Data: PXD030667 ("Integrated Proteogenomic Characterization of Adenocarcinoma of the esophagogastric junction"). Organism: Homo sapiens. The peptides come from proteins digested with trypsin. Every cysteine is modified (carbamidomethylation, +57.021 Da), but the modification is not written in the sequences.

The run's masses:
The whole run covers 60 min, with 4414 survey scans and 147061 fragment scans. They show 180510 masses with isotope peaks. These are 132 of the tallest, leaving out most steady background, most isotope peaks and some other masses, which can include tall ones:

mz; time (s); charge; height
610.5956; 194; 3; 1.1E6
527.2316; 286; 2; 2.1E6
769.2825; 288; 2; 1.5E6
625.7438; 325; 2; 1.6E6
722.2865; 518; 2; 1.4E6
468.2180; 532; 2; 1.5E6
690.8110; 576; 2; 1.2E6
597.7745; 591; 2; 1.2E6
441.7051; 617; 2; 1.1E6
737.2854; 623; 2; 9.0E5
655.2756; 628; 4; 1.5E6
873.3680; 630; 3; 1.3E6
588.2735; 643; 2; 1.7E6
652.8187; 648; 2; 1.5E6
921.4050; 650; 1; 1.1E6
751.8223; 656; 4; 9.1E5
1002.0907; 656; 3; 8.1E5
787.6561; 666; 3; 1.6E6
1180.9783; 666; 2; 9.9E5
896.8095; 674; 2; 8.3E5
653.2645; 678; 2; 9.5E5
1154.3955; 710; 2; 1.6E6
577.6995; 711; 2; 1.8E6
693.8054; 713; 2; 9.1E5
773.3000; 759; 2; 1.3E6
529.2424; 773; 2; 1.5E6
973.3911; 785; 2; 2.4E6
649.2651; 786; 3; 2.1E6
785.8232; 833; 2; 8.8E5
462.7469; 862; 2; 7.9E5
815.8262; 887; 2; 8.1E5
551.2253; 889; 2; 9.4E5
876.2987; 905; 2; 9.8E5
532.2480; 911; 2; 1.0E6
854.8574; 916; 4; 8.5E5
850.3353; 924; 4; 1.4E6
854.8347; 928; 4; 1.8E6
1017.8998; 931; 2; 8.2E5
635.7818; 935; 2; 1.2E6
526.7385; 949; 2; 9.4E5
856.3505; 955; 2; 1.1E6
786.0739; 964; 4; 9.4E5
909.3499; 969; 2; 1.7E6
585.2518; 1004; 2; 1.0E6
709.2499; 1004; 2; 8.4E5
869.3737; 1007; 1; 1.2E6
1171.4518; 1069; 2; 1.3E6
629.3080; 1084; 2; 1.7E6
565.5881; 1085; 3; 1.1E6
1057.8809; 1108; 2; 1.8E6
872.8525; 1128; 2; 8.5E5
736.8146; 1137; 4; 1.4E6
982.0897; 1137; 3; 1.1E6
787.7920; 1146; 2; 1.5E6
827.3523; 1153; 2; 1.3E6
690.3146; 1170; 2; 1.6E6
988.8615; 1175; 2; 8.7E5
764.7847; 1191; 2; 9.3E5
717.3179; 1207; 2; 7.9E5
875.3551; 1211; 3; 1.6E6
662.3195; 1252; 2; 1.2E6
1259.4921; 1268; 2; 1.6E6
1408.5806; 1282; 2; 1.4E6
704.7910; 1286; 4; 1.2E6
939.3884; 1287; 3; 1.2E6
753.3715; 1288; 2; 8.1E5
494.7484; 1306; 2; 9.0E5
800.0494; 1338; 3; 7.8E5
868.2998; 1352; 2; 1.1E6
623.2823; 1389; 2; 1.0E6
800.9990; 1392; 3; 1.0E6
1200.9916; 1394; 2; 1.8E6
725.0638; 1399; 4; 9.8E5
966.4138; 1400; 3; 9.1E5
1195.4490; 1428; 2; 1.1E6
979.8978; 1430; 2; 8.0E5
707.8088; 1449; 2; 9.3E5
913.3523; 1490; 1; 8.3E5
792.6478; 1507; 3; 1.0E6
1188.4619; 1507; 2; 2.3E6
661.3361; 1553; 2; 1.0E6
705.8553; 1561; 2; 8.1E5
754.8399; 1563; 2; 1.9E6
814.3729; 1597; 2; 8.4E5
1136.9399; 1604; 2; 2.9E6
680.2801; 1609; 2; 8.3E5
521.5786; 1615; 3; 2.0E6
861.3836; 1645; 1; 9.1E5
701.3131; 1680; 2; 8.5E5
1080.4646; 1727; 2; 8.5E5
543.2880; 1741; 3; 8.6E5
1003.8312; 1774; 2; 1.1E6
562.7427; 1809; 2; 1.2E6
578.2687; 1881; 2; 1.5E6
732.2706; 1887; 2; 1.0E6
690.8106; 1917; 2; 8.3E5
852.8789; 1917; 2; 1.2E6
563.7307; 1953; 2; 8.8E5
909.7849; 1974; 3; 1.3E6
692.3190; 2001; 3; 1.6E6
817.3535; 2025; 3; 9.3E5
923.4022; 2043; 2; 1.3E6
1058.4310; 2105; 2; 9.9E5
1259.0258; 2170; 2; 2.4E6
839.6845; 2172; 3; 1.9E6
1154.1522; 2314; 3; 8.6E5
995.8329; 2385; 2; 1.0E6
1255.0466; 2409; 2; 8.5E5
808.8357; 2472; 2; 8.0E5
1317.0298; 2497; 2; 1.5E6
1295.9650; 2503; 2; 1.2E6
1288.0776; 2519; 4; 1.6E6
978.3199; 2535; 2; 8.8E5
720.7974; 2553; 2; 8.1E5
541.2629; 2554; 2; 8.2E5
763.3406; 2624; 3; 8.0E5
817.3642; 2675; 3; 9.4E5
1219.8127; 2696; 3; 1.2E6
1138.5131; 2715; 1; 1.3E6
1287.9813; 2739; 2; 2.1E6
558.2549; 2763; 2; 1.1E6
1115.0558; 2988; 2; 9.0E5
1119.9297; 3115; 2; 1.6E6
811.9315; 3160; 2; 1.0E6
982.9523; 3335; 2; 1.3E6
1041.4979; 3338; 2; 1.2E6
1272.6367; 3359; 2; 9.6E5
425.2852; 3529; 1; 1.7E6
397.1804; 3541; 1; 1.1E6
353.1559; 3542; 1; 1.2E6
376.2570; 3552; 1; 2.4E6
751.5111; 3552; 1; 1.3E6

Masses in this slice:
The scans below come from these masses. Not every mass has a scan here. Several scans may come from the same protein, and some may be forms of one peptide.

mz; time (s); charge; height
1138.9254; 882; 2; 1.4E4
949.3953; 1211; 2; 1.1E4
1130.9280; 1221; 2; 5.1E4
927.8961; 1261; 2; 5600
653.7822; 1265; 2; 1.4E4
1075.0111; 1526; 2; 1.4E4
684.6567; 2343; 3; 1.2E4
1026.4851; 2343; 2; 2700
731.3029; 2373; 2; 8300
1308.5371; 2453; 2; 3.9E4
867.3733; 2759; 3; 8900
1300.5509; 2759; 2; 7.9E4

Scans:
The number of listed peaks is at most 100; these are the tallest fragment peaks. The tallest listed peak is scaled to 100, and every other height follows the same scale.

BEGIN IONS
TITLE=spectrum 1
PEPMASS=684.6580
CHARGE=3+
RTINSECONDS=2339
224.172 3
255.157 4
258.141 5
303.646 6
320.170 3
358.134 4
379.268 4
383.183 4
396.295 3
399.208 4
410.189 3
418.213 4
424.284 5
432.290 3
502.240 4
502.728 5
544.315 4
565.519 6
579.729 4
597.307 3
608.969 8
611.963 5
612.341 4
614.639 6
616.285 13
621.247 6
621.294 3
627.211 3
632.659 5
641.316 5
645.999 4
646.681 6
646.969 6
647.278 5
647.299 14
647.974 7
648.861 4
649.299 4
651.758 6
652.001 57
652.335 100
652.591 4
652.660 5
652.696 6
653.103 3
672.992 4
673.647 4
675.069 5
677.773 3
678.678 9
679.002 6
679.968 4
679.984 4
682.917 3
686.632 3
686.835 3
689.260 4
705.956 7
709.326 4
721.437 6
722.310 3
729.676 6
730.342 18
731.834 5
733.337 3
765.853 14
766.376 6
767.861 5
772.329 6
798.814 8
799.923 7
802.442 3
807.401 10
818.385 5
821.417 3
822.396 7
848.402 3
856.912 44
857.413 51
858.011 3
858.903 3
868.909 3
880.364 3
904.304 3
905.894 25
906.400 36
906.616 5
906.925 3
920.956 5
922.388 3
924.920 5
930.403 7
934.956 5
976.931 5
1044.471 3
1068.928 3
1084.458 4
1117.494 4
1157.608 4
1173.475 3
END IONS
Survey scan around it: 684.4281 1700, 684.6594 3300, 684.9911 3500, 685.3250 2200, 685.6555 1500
What it could be:
1) LKS[Phospho]LALDIDRDAEDQNR 99%
Fragment assignments:
y8²⁺ 502.240
y10²⁺ 616.285
y12²⁺ 730.342
y13²⁺ 765.853
y14²⁺ 822.396
y15²⁺ 905.894
y16³⁺ 646.969
b7 821.417
b14²⁺ 818.385
y3-H2O 399.208
y15-H3PO4²⁺ 856.912
y16-H3PO4²⁺ 920.956
b2-H2O 224.172
b4-H3PO4 424.284
p-H3PO4³⁺ 652.001
internal-DQN 358.134
p-H3PO4³⁺+i 652.335
y15-H3PO4²⁺+i 857.413
y15²⁺+i 906.400

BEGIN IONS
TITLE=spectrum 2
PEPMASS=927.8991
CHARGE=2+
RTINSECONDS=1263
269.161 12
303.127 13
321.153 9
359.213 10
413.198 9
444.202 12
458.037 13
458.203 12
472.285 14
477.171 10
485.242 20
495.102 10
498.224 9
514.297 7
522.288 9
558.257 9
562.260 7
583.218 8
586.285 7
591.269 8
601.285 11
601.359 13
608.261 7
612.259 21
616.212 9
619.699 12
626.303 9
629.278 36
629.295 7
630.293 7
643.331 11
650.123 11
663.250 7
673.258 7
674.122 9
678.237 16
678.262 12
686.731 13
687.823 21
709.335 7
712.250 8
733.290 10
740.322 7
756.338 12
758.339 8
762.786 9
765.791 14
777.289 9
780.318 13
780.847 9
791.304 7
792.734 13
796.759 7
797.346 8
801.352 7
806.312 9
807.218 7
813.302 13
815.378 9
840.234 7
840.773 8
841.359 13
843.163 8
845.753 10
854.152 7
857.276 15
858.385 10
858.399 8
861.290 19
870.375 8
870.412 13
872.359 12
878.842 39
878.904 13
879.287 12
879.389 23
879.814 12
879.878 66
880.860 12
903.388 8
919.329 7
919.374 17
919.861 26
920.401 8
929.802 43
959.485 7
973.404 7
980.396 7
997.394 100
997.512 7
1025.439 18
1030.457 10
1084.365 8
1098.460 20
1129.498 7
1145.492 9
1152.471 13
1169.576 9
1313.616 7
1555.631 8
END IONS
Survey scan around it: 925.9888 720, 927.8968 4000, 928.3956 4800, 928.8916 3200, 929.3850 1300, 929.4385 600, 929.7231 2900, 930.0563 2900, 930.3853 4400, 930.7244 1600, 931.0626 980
What it could be:
1) NLESNAQTPSETGS[Phospho]PSR 55%
2) NLESNAQTPSETGSPS[Phospho]R 40%
Fragment assignments, assuming the first:
y5 583.218
y7 813.302
y9 997.394
y10 1098.460
b4 444.202
b5 558.257
b6 629.295
b8 858.399
y5-H3PO4 485.242
y6-H3PO4 586.285
y13-H3PO4 1313.616
b6-NH3 612.259
b7-NH3 740.322
b8-NH3 841.359
b10-NH3 1025.439
p-H3PO4²⁺ 878.904
p-NH3²⁺ 919.374

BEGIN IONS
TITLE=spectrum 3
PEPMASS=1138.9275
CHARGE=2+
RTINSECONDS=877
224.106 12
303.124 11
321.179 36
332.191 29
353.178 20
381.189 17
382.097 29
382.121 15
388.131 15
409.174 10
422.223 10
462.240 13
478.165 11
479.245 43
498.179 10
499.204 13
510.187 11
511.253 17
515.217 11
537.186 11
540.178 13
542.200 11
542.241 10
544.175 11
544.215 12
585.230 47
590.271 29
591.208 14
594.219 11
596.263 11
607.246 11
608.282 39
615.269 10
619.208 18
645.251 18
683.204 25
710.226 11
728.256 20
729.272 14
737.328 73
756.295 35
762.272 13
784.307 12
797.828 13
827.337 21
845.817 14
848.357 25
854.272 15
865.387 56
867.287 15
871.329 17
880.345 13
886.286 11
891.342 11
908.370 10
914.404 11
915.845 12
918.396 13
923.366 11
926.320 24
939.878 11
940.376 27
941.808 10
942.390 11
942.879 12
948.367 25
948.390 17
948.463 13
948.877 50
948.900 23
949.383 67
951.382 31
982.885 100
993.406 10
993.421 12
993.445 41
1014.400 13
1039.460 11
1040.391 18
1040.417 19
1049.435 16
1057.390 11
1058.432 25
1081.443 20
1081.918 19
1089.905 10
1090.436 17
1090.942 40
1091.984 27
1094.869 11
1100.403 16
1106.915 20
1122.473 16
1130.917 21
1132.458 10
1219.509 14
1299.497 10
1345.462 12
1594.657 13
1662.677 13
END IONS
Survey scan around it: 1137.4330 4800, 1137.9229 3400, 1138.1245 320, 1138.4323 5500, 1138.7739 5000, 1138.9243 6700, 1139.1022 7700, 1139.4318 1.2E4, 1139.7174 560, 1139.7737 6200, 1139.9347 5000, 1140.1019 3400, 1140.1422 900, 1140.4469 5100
What it could be:
1) VDS[Phospho]PGM[Oxidation]GNADDEQQEEGTSSK 95%
Fragment assignments:
y3 321.179
y4 422.223
y5 479.245
y6 608.282
y7 737.328
y8 865.387
y9 993.445
y10 1122.473
y15 1594.657
y15²⁺ 797.828
y16²⁺ 871.329
y18²⁺ 948.390
b3 382.097
b6 683.204
b8 854.272
y6-H2O 590.271
y8-NH3 848.357
y11-H2O 1219.509
y17-NH3²⁺ 891.342
y18-NH3²⁺ 939.878
y19-H3PO4²⁺ 982.885
y20-H3PO4²⁺ 1040.417
b6-H3PO4 585.230
b6-CH4SO 619.208
b8-H3PO4 756.295
b9-H3PO4 827.337
b11-H3PO4 1057.390
internal-PGM[Oxidation]GNA 544.215
y18²⁺+i 948.900

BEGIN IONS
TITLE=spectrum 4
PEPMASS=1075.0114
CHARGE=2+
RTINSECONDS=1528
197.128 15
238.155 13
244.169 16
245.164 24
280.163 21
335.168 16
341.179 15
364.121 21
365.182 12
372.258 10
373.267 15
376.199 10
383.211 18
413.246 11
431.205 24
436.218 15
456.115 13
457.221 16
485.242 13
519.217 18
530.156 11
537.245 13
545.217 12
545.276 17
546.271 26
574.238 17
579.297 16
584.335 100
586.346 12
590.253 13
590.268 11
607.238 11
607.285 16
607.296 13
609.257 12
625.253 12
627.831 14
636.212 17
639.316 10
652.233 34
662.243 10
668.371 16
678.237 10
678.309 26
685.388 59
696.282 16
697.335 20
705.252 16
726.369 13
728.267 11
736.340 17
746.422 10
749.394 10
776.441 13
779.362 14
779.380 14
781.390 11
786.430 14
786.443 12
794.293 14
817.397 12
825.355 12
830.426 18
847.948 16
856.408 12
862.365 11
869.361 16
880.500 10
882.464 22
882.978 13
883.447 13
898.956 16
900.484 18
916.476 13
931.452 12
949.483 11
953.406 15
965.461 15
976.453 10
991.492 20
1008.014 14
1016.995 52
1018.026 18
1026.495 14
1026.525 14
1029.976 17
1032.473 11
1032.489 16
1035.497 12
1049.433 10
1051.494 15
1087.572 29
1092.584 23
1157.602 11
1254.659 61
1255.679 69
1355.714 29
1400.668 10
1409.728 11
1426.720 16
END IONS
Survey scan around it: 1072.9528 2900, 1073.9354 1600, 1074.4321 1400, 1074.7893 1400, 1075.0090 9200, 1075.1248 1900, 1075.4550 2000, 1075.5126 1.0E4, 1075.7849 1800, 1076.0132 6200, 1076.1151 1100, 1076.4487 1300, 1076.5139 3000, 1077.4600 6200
What it could be:
1) NSSS[Phospho]PVAATPASVNTTPDKPK 60%
2) NS[Phospho]SSPVAATPASVNTTPDKPK 25%
3) NSS[Phospho]SPVAATPASVNTTPDKPK 10%
Fragment assignments, assuming the first:
y2 244.169
y3 372.258
y5 584.335
y6 685.388
y7 786.430
y8 900.484
y11 1157.602
y11²⁺ 579.297
y12 1254.659
y12²⁺ 627.831
y13 1355.714
y14 1426.720
y15²⁺ 749.394
b4 456.115
b6 652.233
b8 794.293
y6-NH3 668.371
y8-H2O 882.464
y8-NH3 883.447
y14-NH3 1409.728
b7-H2O 705.252
b11-H3PO4 965.461
internal-PDK 341.179

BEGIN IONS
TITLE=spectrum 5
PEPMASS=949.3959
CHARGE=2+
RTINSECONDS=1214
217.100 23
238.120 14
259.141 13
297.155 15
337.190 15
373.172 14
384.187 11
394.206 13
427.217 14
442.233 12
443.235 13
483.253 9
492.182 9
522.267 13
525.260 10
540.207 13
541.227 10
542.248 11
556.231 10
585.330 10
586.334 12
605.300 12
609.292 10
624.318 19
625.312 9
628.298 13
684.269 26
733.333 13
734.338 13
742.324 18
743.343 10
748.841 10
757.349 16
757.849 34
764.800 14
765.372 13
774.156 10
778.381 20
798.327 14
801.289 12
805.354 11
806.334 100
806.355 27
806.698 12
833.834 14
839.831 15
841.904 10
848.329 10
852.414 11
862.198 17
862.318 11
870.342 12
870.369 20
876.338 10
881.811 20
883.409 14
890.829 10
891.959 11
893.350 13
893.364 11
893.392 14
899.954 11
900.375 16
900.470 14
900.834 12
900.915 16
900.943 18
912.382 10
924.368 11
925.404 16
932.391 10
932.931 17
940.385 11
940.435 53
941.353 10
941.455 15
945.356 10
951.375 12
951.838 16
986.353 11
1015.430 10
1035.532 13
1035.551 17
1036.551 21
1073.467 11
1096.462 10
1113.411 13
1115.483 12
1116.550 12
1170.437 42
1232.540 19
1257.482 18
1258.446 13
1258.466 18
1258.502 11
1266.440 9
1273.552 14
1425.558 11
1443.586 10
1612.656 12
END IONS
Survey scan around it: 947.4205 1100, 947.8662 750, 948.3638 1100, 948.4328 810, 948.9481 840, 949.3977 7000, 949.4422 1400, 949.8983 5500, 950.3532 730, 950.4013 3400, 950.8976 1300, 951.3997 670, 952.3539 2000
What it could be:
1) SAGAPASVSGQDADGSTS[Phospho]PR 75%
2) SAGAPASVSGQDADGST[Phospho]SPR 10%
3) SAGAPASVSGQDADGS[Phospho]TSPR 10%
Fragment assignments, assuming the first:
y4 540.207
y6 684.269
y8 870.342
y10 1113.411
y11 1170.437
y12 1257.482
y14 1443.586
y16²⁺ 806.334
y18²⁺ 870.369
b5 384.187
b7 542.248
y4-H3PO4 442.233
y10-H3PO4 1015.430
y14-H2O 1425.558
y16-H3PO4²⁺ 757.349
p-H2O²⁺ 940.385
internal-AGAP 297.155

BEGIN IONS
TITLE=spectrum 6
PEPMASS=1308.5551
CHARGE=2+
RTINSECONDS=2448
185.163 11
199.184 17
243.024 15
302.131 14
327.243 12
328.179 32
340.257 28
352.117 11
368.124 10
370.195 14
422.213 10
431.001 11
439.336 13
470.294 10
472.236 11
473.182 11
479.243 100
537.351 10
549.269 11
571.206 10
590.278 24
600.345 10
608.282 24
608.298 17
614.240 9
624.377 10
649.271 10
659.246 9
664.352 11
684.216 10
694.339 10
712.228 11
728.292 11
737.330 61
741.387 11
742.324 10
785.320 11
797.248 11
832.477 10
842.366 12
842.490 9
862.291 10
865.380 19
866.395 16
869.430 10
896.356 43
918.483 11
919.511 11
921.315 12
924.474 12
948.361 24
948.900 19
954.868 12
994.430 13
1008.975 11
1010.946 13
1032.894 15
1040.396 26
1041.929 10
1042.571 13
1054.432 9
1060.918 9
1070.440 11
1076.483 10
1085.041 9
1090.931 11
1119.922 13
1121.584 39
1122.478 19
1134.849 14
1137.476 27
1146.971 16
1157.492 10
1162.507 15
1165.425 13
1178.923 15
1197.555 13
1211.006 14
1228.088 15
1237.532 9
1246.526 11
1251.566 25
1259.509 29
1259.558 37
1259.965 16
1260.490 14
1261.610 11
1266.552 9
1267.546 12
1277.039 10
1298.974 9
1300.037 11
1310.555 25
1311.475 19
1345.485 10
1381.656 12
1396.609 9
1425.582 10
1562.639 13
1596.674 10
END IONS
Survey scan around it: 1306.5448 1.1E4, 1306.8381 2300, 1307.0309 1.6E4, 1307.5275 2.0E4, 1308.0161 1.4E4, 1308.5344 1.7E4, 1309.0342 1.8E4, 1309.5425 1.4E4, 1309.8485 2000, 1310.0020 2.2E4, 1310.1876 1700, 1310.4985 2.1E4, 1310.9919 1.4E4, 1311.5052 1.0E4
Compared with scan 3, this peptide measures about 339.26 Da heavier. The peaks in common include that scan's y4, y5, y6, y7, y8 and y10.
What it could be:
1) ILLVDS[Phospho]PGM[Oxidation]GNADDEQQEEGTSSK 90%
Fragment assignments:
y4 422.213
y5 479.243
y6 608.282
y7 737.330
y8 865.380
y10 1122.478
y11 1237.532
y18²⁺ 948.361
b3 340.257
b4 439.336
y6-H2O 590.278
y20-H3PO4²⁺ 1040.396
b9-H3PO4 924.474
b12-H2O 1246.526
b14-H3PO4 1396.609
a2 199.184
p-H3PO4²⁺ 1259.558
p-NH3²⁺ 1300.037

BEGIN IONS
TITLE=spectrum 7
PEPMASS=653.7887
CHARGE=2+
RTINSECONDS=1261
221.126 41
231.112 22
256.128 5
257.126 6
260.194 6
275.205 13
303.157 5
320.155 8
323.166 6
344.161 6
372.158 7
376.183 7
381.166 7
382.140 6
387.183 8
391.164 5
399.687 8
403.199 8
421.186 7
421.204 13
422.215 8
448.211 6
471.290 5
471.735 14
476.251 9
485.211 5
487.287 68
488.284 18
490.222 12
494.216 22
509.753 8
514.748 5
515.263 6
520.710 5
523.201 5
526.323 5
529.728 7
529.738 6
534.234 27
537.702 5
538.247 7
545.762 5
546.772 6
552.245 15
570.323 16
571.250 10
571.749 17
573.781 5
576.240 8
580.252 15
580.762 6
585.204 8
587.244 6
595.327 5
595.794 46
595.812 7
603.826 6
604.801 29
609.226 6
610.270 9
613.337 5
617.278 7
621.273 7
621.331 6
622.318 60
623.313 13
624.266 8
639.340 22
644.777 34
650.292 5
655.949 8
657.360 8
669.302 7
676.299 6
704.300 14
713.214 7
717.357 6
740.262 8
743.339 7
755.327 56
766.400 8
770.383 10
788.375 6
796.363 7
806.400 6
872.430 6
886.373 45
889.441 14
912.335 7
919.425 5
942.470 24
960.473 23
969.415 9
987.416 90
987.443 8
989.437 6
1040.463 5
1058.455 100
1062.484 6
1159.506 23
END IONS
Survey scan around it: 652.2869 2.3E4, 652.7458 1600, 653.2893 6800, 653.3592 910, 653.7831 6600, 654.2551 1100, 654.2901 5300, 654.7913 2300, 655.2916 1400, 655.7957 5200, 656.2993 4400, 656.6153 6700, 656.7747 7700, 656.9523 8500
What it could be:
1) FTATMST[Phospho]PDKK 98%
Fragment assignments:
y2 275.205
y4 487.287
y6 755.327
y7 886.373
y8 987.416
y8²⁺ 494.216
y9 1058.455
y9²⁺ 529.738
y10 1159.506
y10²⁺ 580.252
b3 320.155
b4 421.204
b5 552.245
y5-H3PO4 570.323
y5-H2O 650.292
y6-H3PO4 657.360
y8-H3PO4 889.441
y8-H2O 969.415
y8-H2O²⁺ 485.211
y9-H3PO4 960.473
y9-H2O 1040.463
y10-H2O²⁺ 571.250
y10-NH3²⁺ 571.749
b2-H2O 231.112
b4-H2O 403.199
b5-H2O 534.234
b6-H2O 621.273
b10-H3PO4 1062.484
a2 221.126
p-H3PO4²⁺ 604.801
p-H2O²⁺ 644.777
internal-ATMS 391.164

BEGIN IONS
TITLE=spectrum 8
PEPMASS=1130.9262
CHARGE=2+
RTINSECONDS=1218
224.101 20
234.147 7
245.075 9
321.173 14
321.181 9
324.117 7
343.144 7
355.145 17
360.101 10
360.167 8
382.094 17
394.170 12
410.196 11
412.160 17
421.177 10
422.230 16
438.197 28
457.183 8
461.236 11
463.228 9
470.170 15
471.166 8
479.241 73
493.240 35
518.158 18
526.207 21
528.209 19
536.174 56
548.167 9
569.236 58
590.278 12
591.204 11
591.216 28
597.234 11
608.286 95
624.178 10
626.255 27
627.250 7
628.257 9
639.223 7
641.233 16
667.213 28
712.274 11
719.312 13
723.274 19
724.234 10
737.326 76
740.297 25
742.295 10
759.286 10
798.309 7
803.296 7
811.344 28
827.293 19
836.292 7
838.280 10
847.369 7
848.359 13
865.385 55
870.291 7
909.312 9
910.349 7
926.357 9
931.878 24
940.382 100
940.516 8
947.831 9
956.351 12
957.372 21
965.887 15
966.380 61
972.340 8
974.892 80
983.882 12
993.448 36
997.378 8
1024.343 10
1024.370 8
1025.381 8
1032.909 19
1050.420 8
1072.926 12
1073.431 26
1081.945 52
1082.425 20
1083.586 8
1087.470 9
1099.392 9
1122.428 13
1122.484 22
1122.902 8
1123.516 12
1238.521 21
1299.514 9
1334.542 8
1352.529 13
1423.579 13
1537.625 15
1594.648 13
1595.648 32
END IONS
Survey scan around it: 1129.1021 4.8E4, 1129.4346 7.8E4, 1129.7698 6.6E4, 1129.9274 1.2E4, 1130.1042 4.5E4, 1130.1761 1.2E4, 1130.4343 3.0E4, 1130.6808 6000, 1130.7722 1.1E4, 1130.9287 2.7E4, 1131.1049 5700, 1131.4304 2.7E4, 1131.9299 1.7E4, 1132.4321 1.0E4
Against scan 3, the neutral mass is about 16.00 Da lighter. The peaks in common include that scan's y4, y5, y6, y7, y8, y9, y10 and y15. Moved by the same mass, divided by the ion's charge: that scan's b6 to 667.213, b8 to 838.280, y18²⁺ to 940.382.
What it could be:
1) VDS[Phospho]PGMGNADDEQQEEGTSSK 99%
Fragment assignments:
y2 234.147
y3 321.173
y4 422.230
y5 479.241
y6 608.286
y7 737.326
y8 865.385
y9 993.448
y10 1122.484
y12 1352.529
y13 1423.579
y14 1537.625
y15 1594.648
y18²⁺ 940.382
b3 382.094
b5 536.174
b6 667.213
b7 724.234
b8 838.280
b9 909.312
b10 1024.343
y5-H2O 461.236
y6-H2O 590.278
y7-H2O 719.312
y8-H2O 847.369
y8-NH3 848.359
y12-H2O 1334.542
y18-NH3²⁺ 931.878
y19-H3PO4²⁺ 974.892
b5-H3PO4 438.197
b5-H2O 518.158
b6-H3PO4 569.236
b7-H3PO4 626.255
b8-H3PO4 740.297
b9-H3PO4 811.344
b10-H3PO4 926.357
a6 639.223
p-H3PO4²⁺ 1081.945
p-NH3²⁺ 1122.428
internal-DE 245.075
internal-PGMG 343.144
internal-DDE 360.101
internal-PGMGN 457.183

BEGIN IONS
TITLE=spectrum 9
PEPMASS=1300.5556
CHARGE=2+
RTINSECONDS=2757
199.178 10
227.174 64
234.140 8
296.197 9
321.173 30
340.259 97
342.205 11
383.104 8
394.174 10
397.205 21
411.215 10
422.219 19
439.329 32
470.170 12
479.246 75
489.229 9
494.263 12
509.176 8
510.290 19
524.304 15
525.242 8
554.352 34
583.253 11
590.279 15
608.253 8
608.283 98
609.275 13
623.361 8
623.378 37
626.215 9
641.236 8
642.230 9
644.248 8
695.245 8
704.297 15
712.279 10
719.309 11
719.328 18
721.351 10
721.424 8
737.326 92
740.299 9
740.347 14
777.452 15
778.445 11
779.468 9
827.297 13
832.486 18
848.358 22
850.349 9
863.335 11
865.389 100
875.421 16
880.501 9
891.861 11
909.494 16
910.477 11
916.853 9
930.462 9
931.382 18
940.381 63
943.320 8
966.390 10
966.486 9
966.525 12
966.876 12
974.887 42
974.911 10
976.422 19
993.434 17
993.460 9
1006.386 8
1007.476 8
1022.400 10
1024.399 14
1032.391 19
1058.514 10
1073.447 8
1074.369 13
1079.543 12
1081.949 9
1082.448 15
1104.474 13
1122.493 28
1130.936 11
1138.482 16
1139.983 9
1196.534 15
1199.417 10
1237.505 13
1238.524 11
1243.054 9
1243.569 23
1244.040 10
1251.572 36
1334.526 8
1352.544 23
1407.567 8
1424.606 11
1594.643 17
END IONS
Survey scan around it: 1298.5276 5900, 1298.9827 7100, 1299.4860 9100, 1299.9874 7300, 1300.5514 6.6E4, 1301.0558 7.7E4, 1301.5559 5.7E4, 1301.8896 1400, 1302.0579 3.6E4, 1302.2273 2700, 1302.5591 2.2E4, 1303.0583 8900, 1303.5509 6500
Relative to scan 6, this peptide measures about 16.00 Da lighter. Shared peaks include that scan's b4, y4, y5, y6, y7, y8, y10 and y11. Shifted by that mass, divided by the ion's charge: that scan's y18²⁺ to 940.381.
What it could be:
1) ILLVDS[Phospho]PGMGNADDEQQEEGTSSK 99%
Fragment assignments:
y3 321.173
y4 422.219
y5 479.246
y6 608.283
y7 737.326
y8 865.389
y9 993.460
y10 1122.493
y11 1237.505
y12 1352.544
y15 1594.643
y16²⁺ 863.335
y17²⁺ 891.861
y18²⁺ 940.381
y21²⁺ 1130.936
b2 227.174
b3 340.259
b4 439.329
b5 554.352
b6 721.351
b8 875.421
y6-H2O 590.279
y7-H2O 719.328
y8-NH3 848.358
y9-NH3 976.422
y10-H2O 1104.474
y12-H2O 1334.526
y18-H2O²⁺ 931.382
y19-H3PO4²⁺ 974.887
y20-H3PO4²⁺ 1032.391
y21-H3PO4²⁺ 1081.949
y22-H3PO4²⁺ 1138.482
b6-H3PO4 623.378
b8-H3PO4 777.452
b11-H3PO4 1079.543
a2 199.178
p-H3PO4²⁺ 1251.572
y21-H3PO4²⁺+i 1082.448

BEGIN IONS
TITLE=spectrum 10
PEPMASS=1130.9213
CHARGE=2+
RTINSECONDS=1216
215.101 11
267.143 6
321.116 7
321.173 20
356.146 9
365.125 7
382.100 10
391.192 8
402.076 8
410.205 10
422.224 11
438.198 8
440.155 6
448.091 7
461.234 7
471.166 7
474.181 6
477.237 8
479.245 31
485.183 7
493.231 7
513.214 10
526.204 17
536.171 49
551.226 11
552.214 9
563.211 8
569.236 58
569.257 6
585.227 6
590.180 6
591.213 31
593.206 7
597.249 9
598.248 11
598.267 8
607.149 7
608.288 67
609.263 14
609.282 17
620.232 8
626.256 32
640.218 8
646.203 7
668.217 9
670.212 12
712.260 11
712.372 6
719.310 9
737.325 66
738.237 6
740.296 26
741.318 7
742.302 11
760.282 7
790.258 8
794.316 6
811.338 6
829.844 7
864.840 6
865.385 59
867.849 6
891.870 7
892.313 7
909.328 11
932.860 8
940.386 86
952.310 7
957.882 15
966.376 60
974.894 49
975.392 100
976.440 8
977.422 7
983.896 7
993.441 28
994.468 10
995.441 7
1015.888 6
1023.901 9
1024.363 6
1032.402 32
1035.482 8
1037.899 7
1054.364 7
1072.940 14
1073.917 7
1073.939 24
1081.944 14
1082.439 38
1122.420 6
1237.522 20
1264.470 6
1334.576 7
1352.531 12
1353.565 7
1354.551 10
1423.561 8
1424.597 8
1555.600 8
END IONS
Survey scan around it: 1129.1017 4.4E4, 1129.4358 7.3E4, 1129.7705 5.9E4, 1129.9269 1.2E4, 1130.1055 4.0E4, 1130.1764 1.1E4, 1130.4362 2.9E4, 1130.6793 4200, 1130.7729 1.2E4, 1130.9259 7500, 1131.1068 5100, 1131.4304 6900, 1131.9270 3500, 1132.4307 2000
The same precursor as scan 8 and at about the same time. The peaks in common include scan 8's y5, y6, y7, y8, y9, y12, y13 and y18²⁺.
What it could be:
1) VDS[Phospho]PGMGNADDEQQEEGTSSK 99%
Fragment assignments:
y3 321.173
y4 422.224
y5 479.245
y6 608.288
y7 737.325
y8 865.385
y9 993.441
y11 1237.522
y12 1352.531
y13 1423.561
y17²⁺ 891.870
y18²⁺ 940.386
y19²⁺ 1023.901
b2 215.101
b3 382.100
b5 536.171
b9 909.328
b10 1024.363
y5-H2O 461.234
y7-H2O 719.310
y9-NH3 976.440
y19-H3PO4²⁺ 974.894
y20-H3PO4²⁺ 1032.402
b5-H3PO4 438.198
b6-H3PO4 569.236
b7-H3PO4 626.256
b8-H3PO4 740.296
b9-H3PO4 811.338
b15-H3PO4 1555.600
p-H3PO4²⁺ 1081.944
p-NH3²⁺ 1122.420
y19-H3PO4²⁺+i 975.392

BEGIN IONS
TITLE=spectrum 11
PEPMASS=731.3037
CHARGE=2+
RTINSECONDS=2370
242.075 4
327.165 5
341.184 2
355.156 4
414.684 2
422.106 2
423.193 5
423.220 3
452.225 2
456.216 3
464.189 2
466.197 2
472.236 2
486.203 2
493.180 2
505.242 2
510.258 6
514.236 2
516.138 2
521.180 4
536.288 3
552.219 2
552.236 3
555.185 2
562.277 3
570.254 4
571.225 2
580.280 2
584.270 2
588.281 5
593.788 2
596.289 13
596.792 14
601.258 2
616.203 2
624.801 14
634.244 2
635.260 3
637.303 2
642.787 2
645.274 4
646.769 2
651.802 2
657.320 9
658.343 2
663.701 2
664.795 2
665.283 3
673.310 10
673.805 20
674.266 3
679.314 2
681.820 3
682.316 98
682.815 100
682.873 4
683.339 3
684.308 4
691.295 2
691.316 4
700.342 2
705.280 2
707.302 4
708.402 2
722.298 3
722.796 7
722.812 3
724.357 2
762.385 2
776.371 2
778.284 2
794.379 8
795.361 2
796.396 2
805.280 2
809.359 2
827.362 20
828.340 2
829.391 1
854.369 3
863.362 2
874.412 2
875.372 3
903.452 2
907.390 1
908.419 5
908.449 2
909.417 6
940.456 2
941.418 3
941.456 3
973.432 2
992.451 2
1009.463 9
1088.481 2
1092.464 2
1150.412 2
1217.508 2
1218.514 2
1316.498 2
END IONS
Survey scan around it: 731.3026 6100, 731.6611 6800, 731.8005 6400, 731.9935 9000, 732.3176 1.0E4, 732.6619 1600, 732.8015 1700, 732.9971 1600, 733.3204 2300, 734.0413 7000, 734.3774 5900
What it could be: no confident match

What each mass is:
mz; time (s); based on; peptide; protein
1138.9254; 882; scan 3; VDS[Phospho]PGM[Oxidation]GNADDEQQEEGTSSK; GTF3C4
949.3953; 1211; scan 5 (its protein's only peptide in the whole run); SAGAPASVSGQDADGSTS[Phospho]PR (site uncertain); MATK (rests on one peptide)
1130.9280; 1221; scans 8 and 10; VDS[Phospho]PGMGNADDEQQEEGTSSK; GTF3C4
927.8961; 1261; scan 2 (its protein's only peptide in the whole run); NLESNAQTPSETGS[Phospho]PSR (site uncertain); EVC (rests on one peptide)
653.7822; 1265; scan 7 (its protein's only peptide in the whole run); FTATMST[Phospho]PDKK; LIN9 (rests on one peptide)
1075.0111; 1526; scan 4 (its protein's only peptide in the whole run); NSSS[Phospho]PVAATPASVNTTPDKPK (site uncertain); HES1 (rests on one peptide)
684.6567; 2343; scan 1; LKS[Phospho]LALDIDRDAEDQNR; BET1L
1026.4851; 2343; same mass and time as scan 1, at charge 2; LKS[Phospho]LALDIDRDAEDQNR; BET1L
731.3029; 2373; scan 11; unlabelled; -
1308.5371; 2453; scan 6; ILLVDS[Phospho]PGM[Oxidation]GNADDEQQEEGTSSK; GTF3C4
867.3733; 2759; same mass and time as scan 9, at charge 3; ILLVDS[Phospho]PGMGNADDEQQEEGTSSK; GTF3C4
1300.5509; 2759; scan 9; ILLVDS[Phospho]PGMGNADDEQQEEGTSSK; GTF3C4

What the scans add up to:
- Scans 3, 6, 8, 9 and 10: 2 peptides of General transcription factor 3C polypeptide 4 (GTF3C4, Q9UKN8). These scans cover residues 606-629 of its 822 residues.